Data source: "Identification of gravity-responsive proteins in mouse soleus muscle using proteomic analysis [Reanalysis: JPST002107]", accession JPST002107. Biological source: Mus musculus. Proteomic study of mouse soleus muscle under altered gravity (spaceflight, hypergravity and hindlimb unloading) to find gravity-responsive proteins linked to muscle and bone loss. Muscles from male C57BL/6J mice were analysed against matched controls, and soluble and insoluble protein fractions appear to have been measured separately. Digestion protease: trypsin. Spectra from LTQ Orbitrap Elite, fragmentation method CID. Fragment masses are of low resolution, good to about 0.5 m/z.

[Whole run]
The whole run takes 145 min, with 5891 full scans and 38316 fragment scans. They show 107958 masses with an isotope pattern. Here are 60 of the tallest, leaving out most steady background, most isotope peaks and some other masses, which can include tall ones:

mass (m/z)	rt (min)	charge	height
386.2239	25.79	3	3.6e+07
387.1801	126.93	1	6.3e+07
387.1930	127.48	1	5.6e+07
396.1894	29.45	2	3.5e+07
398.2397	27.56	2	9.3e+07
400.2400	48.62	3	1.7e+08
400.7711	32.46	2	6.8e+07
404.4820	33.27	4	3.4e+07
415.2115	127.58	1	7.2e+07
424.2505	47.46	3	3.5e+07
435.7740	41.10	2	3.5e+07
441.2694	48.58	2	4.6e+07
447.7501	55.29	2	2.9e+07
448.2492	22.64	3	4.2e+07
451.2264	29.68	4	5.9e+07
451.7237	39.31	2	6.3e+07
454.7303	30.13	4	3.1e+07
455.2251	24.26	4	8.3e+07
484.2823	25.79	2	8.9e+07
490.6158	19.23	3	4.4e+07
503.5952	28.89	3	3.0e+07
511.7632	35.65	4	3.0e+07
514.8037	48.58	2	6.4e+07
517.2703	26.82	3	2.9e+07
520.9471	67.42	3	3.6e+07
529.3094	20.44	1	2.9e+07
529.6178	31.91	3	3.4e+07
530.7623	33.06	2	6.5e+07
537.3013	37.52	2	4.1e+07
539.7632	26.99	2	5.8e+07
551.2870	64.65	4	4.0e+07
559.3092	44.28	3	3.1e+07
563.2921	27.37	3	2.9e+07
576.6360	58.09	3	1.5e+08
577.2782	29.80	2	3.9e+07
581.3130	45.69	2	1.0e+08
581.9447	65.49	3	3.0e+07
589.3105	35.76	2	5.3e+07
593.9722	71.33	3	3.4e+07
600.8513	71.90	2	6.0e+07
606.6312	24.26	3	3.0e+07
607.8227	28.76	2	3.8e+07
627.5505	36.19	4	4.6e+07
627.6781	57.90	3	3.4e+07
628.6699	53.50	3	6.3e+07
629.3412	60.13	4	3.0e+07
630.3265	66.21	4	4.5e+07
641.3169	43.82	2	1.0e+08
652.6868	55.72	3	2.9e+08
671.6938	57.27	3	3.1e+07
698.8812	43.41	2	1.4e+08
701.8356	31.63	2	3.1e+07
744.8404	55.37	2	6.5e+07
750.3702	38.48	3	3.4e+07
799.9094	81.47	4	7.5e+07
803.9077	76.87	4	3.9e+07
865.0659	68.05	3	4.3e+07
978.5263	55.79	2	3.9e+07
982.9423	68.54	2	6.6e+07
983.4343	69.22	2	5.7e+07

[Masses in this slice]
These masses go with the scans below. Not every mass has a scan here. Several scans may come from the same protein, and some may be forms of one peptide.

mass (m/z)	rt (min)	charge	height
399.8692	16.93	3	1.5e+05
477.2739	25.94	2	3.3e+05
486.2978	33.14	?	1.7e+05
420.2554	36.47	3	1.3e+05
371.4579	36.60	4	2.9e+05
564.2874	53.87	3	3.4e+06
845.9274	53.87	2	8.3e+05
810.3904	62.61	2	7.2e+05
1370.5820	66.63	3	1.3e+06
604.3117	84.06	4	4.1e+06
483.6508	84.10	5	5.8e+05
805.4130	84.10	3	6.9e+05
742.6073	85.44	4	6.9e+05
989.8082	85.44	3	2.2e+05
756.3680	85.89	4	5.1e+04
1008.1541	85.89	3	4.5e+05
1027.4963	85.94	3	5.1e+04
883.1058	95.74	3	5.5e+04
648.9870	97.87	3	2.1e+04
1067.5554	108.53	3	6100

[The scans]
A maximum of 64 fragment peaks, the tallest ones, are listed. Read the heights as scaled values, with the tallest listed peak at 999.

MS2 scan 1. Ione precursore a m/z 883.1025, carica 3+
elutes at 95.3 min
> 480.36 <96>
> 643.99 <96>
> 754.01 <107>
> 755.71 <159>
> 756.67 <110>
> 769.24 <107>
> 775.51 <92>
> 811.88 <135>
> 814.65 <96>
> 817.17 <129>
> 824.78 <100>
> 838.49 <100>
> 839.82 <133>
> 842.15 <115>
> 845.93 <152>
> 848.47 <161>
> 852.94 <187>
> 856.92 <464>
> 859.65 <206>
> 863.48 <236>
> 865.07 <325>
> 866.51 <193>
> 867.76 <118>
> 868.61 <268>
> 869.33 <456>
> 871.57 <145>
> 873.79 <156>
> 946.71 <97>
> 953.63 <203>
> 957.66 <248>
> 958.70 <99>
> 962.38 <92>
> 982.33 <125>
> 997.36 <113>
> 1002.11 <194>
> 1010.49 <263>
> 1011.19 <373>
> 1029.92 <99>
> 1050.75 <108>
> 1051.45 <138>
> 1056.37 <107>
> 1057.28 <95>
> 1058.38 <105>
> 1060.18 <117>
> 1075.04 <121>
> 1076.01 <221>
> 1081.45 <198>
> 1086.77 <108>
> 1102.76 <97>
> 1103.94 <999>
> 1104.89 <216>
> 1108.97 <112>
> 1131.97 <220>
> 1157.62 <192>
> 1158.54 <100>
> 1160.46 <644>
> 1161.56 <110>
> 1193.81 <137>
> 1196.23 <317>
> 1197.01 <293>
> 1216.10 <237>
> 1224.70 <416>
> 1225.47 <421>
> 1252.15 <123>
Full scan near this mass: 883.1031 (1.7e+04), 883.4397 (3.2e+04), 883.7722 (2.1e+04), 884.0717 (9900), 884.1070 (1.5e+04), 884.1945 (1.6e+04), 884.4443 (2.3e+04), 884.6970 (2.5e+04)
Ions assigned:
- y4, 480.36
- y8, 1056.37
- y9, 1157.62
- y10 2+, 643.99
- y13 2+, 845.93
- y16 2+, 1010.49
- y17 2+, 1103.94
- y18 2+, 1160.46
- y19 2+, 1224.70
- b8, 957.66
- b15 2+, 946.71
- b8 M+1, 958.70
- y9 M+1, 1158.54
Interpretation: AKELWDTLYQLETDK(cam)FEFGEK (about even, 45%); AKELWDTLYQLETD(cam)KFEFGEK (less likely, 25%); none of these (less likely, 30%)
Source protein: Troponin T, fast skeletal muscle (Tnnt3, Q9QZ47), if the peptide is right

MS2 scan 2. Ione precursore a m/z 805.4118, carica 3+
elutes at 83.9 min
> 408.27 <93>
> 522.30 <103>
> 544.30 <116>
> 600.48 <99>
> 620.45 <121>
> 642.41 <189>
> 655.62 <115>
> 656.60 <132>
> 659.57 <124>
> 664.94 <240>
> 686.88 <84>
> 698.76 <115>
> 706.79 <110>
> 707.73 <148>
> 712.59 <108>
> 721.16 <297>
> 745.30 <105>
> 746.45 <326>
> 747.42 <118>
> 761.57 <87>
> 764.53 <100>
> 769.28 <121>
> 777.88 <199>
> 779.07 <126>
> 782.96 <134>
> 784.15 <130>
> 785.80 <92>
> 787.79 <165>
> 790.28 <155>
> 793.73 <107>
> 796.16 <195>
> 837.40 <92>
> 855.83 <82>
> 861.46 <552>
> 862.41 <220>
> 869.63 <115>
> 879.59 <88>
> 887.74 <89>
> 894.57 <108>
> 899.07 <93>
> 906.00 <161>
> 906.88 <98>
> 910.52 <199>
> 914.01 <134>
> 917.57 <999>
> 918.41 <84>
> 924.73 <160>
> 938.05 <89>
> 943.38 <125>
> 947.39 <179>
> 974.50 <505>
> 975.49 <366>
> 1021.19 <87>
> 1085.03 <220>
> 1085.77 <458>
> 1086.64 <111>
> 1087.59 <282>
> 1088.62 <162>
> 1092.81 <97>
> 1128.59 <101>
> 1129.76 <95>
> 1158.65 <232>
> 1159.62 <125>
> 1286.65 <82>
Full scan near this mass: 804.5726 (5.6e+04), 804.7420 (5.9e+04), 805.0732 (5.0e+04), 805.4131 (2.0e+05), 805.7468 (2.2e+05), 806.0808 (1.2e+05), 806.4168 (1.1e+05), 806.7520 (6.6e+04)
Ions assigned:
- y4, 522.30
- y6, 746.45
- y7, 861.46
- y8, 974.50
- y9, 1087.59
- y9 2+, 544.30
- y10, 1158.65
- y11, 1286.65
- b5, 642.41
- b9, 1128.59
- b12 2+, 721.16
- b18 2+, 1085.03
- b16-H2O 2+, 938.05
- y6 M+1, 747.42
- y7 M+1, 862.41
- y8 M+1, 975.49
- y9 M+1, 1088.62
- y10 M+1, 1159.62
Interpretation: RQNKDLMELQALIDSHFEAR (almost certain, 99%)
Source protein: Troponin T, fast skeletal muscle (Tnnt3, Q9QZ47)

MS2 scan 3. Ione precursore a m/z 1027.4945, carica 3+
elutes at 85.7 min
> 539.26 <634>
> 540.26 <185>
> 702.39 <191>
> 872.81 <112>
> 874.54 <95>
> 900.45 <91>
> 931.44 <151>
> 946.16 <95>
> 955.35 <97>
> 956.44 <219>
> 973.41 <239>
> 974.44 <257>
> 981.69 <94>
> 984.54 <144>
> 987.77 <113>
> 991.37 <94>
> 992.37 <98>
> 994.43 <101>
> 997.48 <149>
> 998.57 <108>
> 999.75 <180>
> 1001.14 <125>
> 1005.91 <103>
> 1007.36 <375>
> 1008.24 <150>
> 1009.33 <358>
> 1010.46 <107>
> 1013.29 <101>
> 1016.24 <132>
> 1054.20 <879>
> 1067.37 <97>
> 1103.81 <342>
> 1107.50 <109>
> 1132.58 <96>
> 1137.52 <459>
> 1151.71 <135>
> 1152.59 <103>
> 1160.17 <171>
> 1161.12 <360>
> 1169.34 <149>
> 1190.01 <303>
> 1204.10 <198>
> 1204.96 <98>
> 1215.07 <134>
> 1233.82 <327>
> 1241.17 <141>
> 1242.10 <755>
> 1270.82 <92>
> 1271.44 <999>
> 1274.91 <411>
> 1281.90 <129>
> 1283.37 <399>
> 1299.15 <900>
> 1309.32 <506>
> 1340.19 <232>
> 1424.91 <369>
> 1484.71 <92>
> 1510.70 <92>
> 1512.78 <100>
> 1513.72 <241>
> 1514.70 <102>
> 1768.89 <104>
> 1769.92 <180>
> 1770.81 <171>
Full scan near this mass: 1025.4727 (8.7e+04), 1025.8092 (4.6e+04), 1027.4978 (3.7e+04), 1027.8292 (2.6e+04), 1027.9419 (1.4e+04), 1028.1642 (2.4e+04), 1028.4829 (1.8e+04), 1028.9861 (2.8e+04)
Ions assigned:
- y5, 539.26
- y6, 702.39
- y10, 1151.71
- y17 2+, 1005.91
- y18 2+, 1054.20
- y19 2+, 1103.81
- y20 2+, 1169.34
- y21 2+, 1233.82
- y22 2+, 1283.37
- y23 2+, 1340.19
- b9, 874.54
- b10, 973.41
- b19 2+, 1009.33
- b22 2+, 1190.01
- b23 2+, 1271.44
- b26 2+, 1424.91
- y8-NH3, 900.45
- b10-H2O, 955.35
- b18-H2O 2+ or b10-NH3, 956.44
- y5 M+1, 540.26
- y10 M+1, 1152.59
Interpretation: SGDAAIVEMVPGK(cm)PMC(cam)VESFSQYPPLGR (less likely, 35%); none of these (more likely than not, 65%)
Source protein: Elongation factor 1-alpha 2 (Eef1a2, P62631), if the peptide is right

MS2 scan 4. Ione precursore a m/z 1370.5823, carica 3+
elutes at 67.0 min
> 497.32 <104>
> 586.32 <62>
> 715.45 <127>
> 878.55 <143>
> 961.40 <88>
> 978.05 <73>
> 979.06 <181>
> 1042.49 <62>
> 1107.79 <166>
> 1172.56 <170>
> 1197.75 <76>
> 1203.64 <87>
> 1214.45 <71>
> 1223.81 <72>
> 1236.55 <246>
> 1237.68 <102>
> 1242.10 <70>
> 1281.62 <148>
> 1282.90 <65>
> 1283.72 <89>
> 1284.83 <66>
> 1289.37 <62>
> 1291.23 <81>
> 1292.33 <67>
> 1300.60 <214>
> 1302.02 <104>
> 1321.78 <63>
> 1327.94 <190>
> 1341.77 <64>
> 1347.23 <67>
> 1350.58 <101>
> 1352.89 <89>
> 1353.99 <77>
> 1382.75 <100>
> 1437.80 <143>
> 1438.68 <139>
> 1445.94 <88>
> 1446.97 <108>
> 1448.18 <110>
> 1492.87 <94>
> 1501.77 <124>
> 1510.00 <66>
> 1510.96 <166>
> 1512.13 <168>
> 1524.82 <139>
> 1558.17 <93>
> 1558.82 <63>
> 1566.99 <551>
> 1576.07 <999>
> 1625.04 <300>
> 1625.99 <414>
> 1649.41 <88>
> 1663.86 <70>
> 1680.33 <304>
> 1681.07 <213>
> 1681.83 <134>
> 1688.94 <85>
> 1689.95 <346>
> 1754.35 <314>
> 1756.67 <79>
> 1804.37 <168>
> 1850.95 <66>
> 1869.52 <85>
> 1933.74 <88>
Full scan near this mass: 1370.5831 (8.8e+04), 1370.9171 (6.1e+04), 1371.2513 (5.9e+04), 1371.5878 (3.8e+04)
Ions assigned:
- y4, 497.32
- y14 2+, 878.55
- y16 2+, 978.05
- y17 2+, 1042.49
- y20 2+, 1236.55
- y21 2+, 1300.60
- y23 2+, 1445.94
- y24 2+, 1510.96
- y26 2+, 1625.04
- y27 2+, 1688.94
- b8, 961.40
- b31 2+, 1933.74
- y11-H2O, 1350.58
- y24-H2O 2+, 1501.77
Interpretation: (carb)-SDEETEQVEEQYEEEEEAQEEEEVQEEEKPRPK (less likely, 30%); none of these (more likely than not, 70%)
Source protein: a variant or close relative of Troponin T, fast skeletal muscle (Tnnt3, Q9QZ47), if the peptide is right

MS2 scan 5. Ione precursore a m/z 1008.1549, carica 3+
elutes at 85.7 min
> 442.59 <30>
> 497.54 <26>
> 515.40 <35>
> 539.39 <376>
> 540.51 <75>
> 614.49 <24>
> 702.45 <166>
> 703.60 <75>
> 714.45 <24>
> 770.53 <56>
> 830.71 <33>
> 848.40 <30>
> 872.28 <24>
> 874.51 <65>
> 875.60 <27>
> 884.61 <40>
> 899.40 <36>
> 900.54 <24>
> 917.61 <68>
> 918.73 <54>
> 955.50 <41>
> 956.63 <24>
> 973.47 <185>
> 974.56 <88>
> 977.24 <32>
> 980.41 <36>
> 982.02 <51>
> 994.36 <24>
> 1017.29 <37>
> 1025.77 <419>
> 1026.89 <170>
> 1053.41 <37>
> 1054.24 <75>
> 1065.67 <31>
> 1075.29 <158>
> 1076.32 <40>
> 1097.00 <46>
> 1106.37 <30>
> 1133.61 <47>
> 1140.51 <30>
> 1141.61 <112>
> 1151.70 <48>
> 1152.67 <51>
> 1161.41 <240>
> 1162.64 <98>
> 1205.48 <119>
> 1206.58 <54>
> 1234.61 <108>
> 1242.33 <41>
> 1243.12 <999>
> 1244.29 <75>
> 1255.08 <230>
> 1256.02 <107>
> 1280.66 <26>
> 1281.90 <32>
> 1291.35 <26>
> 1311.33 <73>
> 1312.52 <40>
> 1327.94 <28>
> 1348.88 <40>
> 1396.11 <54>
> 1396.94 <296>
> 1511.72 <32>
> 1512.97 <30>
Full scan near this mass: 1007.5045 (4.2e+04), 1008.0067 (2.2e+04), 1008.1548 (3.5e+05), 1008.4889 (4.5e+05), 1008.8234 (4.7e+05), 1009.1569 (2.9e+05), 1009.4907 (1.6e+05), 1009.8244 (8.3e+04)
Ions assigned:
- y5, 539.39
- y6, 702.45
- y8, 917.61
- y10, 1151.70
- y11, 1280.66
- y13 2+, 770.53
- y15 2+, 884.61
- y17 2+, 977.24
- y18 2+, 1025.77
- y19 2+, 1075.29
- y21 2+, 1205.48
- y22 2+, 1255.08
- y23 2+, 1311.33
- b6, 515.40
- b7, 614.49
- b9, 874.51
- b10, 973.47
- b21 2+, 1097.00
- b22 2+, 1161.41
- b24 2+, 1291.35
- y10-H2O, 1133.61
- b10-H2O, 955.50
- y5 M+1, 540.51
- y6 M+1, 703.60
- b9 M+1, 875.60
- b10-H2O M+1, 956.63
- b10 M+1, 974.56
Interpretation: SGDAAIVEMVPGKPMC(cam)VESFSQYPPLGR (almost certain, 99%)
Source protein: Elongation factor 1-alpha 2 (Eef1a2, P62631)

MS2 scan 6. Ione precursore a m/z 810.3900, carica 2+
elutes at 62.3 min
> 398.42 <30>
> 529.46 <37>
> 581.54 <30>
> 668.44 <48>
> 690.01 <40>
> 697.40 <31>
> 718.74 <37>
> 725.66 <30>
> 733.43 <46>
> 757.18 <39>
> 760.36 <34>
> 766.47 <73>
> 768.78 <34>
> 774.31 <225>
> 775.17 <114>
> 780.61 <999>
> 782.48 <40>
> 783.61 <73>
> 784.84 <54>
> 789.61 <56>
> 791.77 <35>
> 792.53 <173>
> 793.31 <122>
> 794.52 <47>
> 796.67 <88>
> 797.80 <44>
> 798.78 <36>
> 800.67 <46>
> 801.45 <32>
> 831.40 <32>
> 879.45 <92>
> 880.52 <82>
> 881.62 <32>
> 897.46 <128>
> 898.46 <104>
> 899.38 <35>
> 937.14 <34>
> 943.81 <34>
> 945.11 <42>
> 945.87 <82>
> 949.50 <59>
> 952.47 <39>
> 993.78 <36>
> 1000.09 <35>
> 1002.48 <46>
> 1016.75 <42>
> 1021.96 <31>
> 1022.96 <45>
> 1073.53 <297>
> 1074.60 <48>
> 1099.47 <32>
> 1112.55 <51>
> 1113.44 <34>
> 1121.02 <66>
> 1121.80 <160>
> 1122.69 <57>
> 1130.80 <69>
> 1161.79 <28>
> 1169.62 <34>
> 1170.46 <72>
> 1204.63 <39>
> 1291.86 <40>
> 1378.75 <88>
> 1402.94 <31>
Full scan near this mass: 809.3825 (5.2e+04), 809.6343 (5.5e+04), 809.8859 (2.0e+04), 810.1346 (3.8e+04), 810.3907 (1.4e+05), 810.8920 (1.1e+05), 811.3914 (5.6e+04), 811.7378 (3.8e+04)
Ions assigned:
- y5, 581.54
- y6, 668.44
- y8, 945.87
- y9, 1016.75
- y10, 1073.53
- y11, 1204.63
- y12, 1291.86
- y13, 1378.75
- y13 2+, 690.01
- b8, 789.61
- b9, 952.47
- b13, 1402.94
- b4-H2O, 398.42
- b5-H2O, 529.46
- y10 M+1, 1074.60
Interpretation: (cam)-ALSSMGANYSSYLAK (less likely, 35%); none of these (more likely than not, 65%)
Source protein: Troponin T, fast skeletal muscle (Tnnt3, Q9QZ47), if the peptide is right

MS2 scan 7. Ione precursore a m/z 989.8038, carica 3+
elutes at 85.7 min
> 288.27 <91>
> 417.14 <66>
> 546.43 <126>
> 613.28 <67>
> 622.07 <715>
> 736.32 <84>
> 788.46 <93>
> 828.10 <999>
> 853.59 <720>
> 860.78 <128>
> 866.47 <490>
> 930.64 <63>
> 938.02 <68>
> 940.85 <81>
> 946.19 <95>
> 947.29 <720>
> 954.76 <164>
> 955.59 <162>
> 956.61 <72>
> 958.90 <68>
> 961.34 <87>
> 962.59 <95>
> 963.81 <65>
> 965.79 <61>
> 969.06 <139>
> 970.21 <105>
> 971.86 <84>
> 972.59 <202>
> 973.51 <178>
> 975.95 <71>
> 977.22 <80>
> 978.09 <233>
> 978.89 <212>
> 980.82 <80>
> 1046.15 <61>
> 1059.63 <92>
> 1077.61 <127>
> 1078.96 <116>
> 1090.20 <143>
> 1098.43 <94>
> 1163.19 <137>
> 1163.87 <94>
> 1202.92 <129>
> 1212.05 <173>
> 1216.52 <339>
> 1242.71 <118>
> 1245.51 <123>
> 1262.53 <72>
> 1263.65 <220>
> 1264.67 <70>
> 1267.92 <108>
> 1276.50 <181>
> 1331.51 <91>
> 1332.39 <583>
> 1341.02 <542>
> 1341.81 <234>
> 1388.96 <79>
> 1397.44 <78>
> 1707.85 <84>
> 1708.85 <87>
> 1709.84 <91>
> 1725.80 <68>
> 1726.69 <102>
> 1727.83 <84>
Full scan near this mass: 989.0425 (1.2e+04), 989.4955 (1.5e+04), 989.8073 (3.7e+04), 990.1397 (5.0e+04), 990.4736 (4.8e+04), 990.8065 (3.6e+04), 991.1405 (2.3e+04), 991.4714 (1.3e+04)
Ions assigned:
- y2, 288.27
- y3, 417.14
- y4, 546.43
- y6, 788.46
- y10, 1242.71
- y10 2+, 622.07
- y14 2+, 853.59
- y16 2+, 946.19
- y20 2+, 1163.19
- y21 3+, 828.10
- y22 3+, 866.47
- y24 3+, 947.29
- b9, 1077.61
- b11, 1262.53
- b15, 1725.80
- b17 2+, 977.22
- b21 2+, 1212.05
- b22 2+, 1276.50
- b23 2+, 1341.02
- b24 2+, 1397.44
- b11-NH3, 1245.51
- b23-H2O 2+, 1331.51
Interpretation: ELEDRFASEANGYQDNIARLEEEIR (highly likely, 90%)
Source protein: Desmin (Des, P31001)

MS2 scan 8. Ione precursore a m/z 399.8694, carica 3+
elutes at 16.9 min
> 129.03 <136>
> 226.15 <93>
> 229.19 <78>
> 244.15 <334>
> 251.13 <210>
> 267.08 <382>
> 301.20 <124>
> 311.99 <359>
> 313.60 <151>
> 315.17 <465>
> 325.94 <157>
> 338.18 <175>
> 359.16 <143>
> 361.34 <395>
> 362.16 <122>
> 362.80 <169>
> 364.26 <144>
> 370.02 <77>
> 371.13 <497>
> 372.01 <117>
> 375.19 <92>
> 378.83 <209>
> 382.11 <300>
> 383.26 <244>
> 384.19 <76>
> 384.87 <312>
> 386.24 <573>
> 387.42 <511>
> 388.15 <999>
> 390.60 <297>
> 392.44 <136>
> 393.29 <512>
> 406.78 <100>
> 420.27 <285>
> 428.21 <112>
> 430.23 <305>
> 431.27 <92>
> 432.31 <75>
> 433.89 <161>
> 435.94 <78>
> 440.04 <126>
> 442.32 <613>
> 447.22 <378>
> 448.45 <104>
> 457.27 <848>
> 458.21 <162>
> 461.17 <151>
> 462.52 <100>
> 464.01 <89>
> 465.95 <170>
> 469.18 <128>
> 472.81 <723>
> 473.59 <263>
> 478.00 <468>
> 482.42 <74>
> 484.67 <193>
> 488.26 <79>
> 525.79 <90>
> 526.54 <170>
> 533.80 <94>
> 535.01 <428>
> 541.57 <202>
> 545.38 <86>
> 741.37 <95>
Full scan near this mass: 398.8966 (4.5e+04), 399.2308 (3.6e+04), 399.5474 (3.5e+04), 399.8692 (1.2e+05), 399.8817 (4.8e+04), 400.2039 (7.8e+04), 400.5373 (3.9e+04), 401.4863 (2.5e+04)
Ions assigned:
- y6 2+, 384.87
- y7 2+, 442.32
- y8 2+, 478.00
- b2, 244.15
- b3, 315.17
- b4, 430.23
- b9 2+, 526.54
- b2-H2O, 226.15
- a1 or y1-H2O, 129.03
- b4 M+1, 431.27
Interpretation: (cam)-VSADAREQHK (more likely than not, 65%); none of these (less likely, 35%)
Source protein: Creatine kinase S-type, mitochondrial (Ckmt2, Q6P8J7), if the peptide is right

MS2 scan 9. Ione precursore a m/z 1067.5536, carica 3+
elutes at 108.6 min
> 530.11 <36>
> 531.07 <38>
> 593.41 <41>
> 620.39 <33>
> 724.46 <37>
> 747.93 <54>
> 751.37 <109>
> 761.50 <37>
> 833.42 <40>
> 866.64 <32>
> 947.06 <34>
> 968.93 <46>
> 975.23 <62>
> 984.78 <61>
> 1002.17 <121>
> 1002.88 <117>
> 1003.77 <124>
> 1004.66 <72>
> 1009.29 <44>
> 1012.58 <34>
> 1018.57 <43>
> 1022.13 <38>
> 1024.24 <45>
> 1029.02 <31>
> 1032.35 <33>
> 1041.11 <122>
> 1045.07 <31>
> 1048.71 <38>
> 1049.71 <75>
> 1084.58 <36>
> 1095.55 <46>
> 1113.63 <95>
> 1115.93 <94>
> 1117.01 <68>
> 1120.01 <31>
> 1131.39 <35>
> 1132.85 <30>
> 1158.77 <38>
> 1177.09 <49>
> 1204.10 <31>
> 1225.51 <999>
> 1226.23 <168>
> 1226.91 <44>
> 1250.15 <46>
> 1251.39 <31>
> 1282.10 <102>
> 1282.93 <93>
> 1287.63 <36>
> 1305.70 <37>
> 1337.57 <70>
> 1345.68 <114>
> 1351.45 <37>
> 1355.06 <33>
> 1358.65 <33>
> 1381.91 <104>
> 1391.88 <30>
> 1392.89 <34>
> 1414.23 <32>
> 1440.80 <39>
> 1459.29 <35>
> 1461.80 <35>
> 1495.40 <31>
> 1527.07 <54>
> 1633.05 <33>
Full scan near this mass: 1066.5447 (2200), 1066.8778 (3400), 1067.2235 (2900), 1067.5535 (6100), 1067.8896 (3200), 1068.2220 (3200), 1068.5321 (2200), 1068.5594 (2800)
Ions assigned: none
Interpretation: no peptide assigned

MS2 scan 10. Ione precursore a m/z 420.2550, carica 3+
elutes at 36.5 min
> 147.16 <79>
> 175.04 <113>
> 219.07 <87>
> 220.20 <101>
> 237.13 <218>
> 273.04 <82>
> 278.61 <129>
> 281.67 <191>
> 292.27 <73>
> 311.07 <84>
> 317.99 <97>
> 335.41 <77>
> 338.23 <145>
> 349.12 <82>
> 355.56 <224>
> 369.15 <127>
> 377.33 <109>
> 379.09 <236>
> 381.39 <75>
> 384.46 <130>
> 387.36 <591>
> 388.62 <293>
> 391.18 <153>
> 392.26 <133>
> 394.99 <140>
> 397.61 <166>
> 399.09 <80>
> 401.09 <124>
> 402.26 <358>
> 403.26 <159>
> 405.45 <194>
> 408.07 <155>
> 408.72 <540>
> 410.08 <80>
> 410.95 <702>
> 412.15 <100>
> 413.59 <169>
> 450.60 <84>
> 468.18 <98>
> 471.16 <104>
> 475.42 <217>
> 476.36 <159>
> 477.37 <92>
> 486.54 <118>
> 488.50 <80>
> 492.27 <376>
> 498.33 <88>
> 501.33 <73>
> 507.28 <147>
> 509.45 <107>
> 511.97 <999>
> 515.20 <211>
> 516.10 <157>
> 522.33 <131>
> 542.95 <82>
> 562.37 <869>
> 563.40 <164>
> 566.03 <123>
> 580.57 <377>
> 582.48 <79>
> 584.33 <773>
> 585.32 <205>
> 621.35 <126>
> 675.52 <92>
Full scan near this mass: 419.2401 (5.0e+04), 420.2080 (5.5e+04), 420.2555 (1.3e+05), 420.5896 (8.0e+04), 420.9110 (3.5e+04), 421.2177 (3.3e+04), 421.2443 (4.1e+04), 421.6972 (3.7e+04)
Ions assigned:
- y1, 147.16
- y4, 475.42
- y5, 562.37
- y5 2+, 281.67
- y6, 675.52
- y6 2+, 338.23
- y7 2+, 394.99
- y9 2+, 511.97
- y10 2+, 580.57
- y10 3+, 387.36
- b2, 237.13
- b4, 471.16
- b5, 584.33
- b6 2+, 349.12
- y5 M+1, 563.40
- b5 M+1, 585.32
Interpretation: VHAYIISSLKK (almost certain, 99%)
Source protein: EH domain-containing protein 1 (Ehd1, Q9WVK4) (or a close relative)

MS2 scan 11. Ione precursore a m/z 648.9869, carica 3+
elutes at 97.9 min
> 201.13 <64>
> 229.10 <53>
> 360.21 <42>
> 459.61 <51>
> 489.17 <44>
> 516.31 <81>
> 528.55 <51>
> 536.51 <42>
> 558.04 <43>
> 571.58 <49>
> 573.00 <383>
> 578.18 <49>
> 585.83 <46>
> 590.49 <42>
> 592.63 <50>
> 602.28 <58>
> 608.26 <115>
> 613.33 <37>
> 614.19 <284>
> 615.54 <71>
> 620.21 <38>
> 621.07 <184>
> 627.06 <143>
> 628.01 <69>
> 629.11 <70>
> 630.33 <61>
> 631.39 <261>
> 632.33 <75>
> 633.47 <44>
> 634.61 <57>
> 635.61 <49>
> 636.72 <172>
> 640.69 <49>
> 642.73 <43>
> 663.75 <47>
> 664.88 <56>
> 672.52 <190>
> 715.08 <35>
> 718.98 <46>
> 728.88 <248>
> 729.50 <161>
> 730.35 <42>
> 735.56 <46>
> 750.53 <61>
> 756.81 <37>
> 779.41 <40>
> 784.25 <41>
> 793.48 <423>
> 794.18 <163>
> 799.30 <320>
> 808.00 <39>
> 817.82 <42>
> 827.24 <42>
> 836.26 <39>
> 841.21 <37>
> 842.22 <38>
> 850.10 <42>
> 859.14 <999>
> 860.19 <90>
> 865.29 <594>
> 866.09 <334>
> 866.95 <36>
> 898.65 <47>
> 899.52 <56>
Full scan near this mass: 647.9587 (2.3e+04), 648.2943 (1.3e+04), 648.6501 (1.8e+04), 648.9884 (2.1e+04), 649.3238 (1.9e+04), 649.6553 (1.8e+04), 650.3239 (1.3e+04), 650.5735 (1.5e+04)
Ions assigned:
- y8 2+, 516.31
- y9 2+, 573.00
- y10 2+, 608.26
- y11 2+, 672.52
- y12 2+, 728.88
- y13 2+, 793.48
- y14 2+, 859.14
- b3, 360.21
- b4, 489.17
- b5, 602.28
- a2, 201.13
Interpretation: DLMELQALIDSH(cam)FEAR (about even, 40%); DLMELQALID(cam)SHFEAR (less likely, 15%); DLMELQALIDSHFE(cam)AR (less likely, 15%); none of these (less likely, 30%)
Source protein: Troponin T, fast skeletal muscle (Tnnt3, Q9QZ47), if the peptide is right

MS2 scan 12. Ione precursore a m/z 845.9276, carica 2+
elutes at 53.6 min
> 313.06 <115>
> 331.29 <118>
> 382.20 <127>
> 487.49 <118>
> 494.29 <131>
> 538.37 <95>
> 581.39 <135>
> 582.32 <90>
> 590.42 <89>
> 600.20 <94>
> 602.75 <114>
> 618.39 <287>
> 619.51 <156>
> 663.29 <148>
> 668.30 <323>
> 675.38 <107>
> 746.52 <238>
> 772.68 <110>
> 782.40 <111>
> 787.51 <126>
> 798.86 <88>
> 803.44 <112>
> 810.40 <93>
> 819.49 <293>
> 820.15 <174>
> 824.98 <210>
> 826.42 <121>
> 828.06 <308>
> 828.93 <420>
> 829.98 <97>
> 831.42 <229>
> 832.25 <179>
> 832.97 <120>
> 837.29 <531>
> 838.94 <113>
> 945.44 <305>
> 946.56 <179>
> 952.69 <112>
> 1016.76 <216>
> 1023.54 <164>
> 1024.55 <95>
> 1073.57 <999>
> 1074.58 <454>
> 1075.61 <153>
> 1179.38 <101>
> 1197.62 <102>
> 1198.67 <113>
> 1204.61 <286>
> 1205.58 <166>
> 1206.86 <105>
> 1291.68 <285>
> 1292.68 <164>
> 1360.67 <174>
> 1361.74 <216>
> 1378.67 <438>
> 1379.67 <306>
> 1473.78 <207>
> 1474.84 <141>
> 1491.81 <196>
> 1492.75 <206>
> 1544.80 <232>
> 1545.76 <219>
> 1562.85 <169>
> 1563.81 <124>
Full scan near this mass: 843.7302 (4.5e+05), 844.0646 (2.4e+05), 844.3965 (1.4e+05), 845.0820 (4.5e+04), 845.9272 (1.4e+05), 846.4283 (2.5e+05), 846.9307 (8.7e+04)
Ions assigned:
- y3, 331.29
- y4, 494.29
- y5, 581.39
- y6, 668.30
- y7, 831.42
- y8, 945.44
- y10, 1073.57
- y11, 1204.61
- y11 2+, 602.75
- y12, 1291.68
- y13, 1378.67
- y14, 1491.81
- y15, 1562.85
- b5, 487.49
- b6, 618.39
- b7, 675.38
- b10, 1023.54
- b12, 1197.62
- b13, 1360.67
- b14, 1473.78
- b15, 1544.80
- b4-H2O, 382.20
- a6, 590.42
- b8 or y14 2+, 746.52
- precursor-H2O 2+, 837.29
- y8 M+1, 946.56
- b10 M+1, 1024.55
- y10 M+1, 1074.58
- y11 M+1, 1205.58
- y12 M+1, 1292.68
- y13 M+1, 1379.67
- b14 M+1, 1474.84
- y14 M+1, 1492.75
- y15 M+1, 1563.81
Interpretation: KALSSMGANYSSYLAK (almost certain, 99%)
Source protein: Troponin T, fast skeletal muscle (Tnnt3, Q9QZ47)

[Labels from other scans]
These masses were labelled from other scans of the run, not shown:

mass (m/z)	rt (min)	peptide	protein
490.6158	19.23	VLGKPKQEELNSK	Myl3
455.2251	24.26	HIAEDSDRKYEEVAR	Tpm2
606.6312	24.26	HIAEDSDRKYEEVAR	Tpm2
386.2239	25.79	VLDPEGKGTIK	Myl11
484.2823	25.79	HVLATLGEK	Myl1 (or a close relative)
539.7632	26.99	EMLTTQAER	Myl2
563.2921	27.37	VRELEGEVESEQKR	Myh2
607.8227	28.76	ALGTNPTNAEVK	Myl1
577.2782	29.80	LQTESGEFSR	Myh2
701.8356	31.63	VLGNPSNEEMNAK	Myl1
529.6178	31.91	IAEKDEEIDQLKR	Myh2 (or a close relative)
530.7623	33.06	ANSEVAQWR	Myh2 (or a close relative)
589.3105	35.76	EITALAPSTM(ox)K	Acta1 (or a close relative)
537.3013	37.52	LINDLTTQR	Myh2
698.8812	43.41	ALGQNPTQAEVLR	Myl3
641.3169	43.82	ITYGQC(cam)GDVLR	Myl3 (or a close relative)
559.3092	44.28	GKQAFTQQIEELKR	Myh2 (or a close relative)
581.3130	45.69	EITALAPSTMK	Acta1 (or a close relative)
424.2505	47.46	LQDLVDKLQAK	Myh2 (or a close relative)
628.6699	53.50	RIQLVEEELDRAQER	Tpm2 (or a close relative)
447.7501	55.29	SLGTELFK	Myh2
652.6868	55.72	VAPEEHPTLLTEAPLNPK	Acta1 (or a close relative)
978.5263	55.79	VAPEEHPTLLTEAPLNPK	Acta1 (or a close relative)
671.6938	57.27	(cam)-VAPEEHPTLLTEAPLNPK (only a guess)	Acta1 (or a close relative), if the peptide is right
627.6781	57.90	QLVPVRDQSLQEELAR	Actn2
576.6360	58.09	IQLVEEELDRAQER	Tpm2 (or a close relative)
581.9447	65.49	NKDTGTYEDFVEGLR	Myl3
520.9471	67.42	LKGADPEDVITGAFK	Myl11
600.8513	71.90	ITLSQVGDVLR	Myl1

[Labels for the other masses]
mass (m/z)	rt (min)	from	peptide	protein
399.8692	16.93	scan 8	(cam)-VSADAREQHK (uncertain)	Ckmt2, if the peptide is right
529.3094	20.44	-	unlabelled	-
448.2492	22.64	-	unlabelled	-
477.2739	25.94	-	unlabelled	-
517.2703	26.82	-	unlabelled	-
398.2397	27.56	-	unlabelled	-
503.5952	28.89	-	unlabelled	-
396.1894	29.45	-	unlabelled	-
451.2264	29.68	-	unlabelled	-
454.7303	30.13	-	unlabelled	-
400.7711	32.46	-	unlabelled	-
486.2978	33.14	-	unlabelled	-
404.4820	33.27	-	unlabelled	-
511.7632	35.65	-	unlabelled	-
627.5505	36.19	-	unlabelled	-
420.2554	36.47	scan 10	VHAYIISSLKK	Ehd1 (or a close relative)
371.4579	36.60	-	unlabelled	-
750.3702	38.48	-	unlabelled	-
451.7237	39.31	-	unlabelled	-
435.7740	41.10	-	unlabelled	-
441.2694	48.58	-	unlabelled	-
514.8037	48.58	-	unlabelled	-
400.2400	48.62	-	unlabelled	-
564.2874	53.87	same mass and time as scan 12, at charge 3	KALSSMGANYSSYLAK	Tnnt3
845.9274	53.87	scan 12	KALSSMGANYSSYLAK	Tnnt3
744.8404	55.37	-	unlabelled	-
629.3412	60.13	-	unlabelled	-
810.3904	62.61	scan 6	(cam)-ALSSMGANYSSYLAK (only a guess)	Tnnt3, if the peptide is right
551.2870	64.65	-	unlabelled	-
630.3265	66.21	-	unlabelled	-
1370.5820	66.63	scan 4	(carb)-SDEETEQVEEQYEEEEEAQEEEEVQEEEKPRPK (only a guess)	a variant or close relative of Tnnt3, if the peptide is right
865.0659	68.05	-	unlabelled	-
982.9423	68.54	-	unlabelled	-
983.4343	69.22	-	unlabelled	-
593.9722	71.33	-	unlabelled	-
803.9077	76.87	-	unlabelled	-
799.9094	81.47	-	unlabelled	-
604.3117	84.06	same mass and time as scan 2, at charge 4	RQNKDLMELQALIDSHFEAR	Tnnt3
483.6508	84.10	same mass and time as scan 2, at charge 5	RQNKDLMELQALIDSHFEAR	Tnnt3
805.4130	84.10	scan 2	RQNKDLMELQALIDSHFEAR	Tnnt3
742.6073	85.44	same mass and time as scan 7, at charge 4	ELEDRFASEANGYQDNIARLEEEIR	Des
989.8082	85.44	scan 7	ELEDRFASEANGYQDNIARLEEEIR	Des
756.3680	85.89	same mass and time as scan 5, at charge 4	SGDAAIVEMVPGKPMC(cam)VESFSQYPPLGR	Eef1a2
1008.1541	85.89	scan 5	SGDAAIVEMVPGKPMC(cam)VESFSQYPPLGR	Eef1a2
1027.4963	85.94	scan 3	SGDAAIVEMVPGK(cm)PMC(cam)VESFSQYPPLGR (only a guess)	Eef1a2, if the peptide is right
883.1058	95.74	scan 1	AKELWDTLYQLETDK(cam)FEFGEK (only a guess)	Tnnt3, if the peptide is right
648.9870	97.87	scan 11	DLMELQALIDSH(cam)FEAR (only a guess)	Tnnt3, if the peptide is right
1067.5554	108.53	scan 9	unlabelled	-
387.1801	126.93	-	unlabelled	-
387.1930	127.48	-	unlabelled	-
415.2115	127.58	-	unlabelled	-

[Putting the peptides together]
- Scans 2 and 12: 2 peptides of Troponin T, fast skeletal muscle (Tnnt3, Q9QZ47). These scans cover residues 77-96 and 159-174 of its 272 residues. Scans 1, 4, 6 and 11 may belong here too.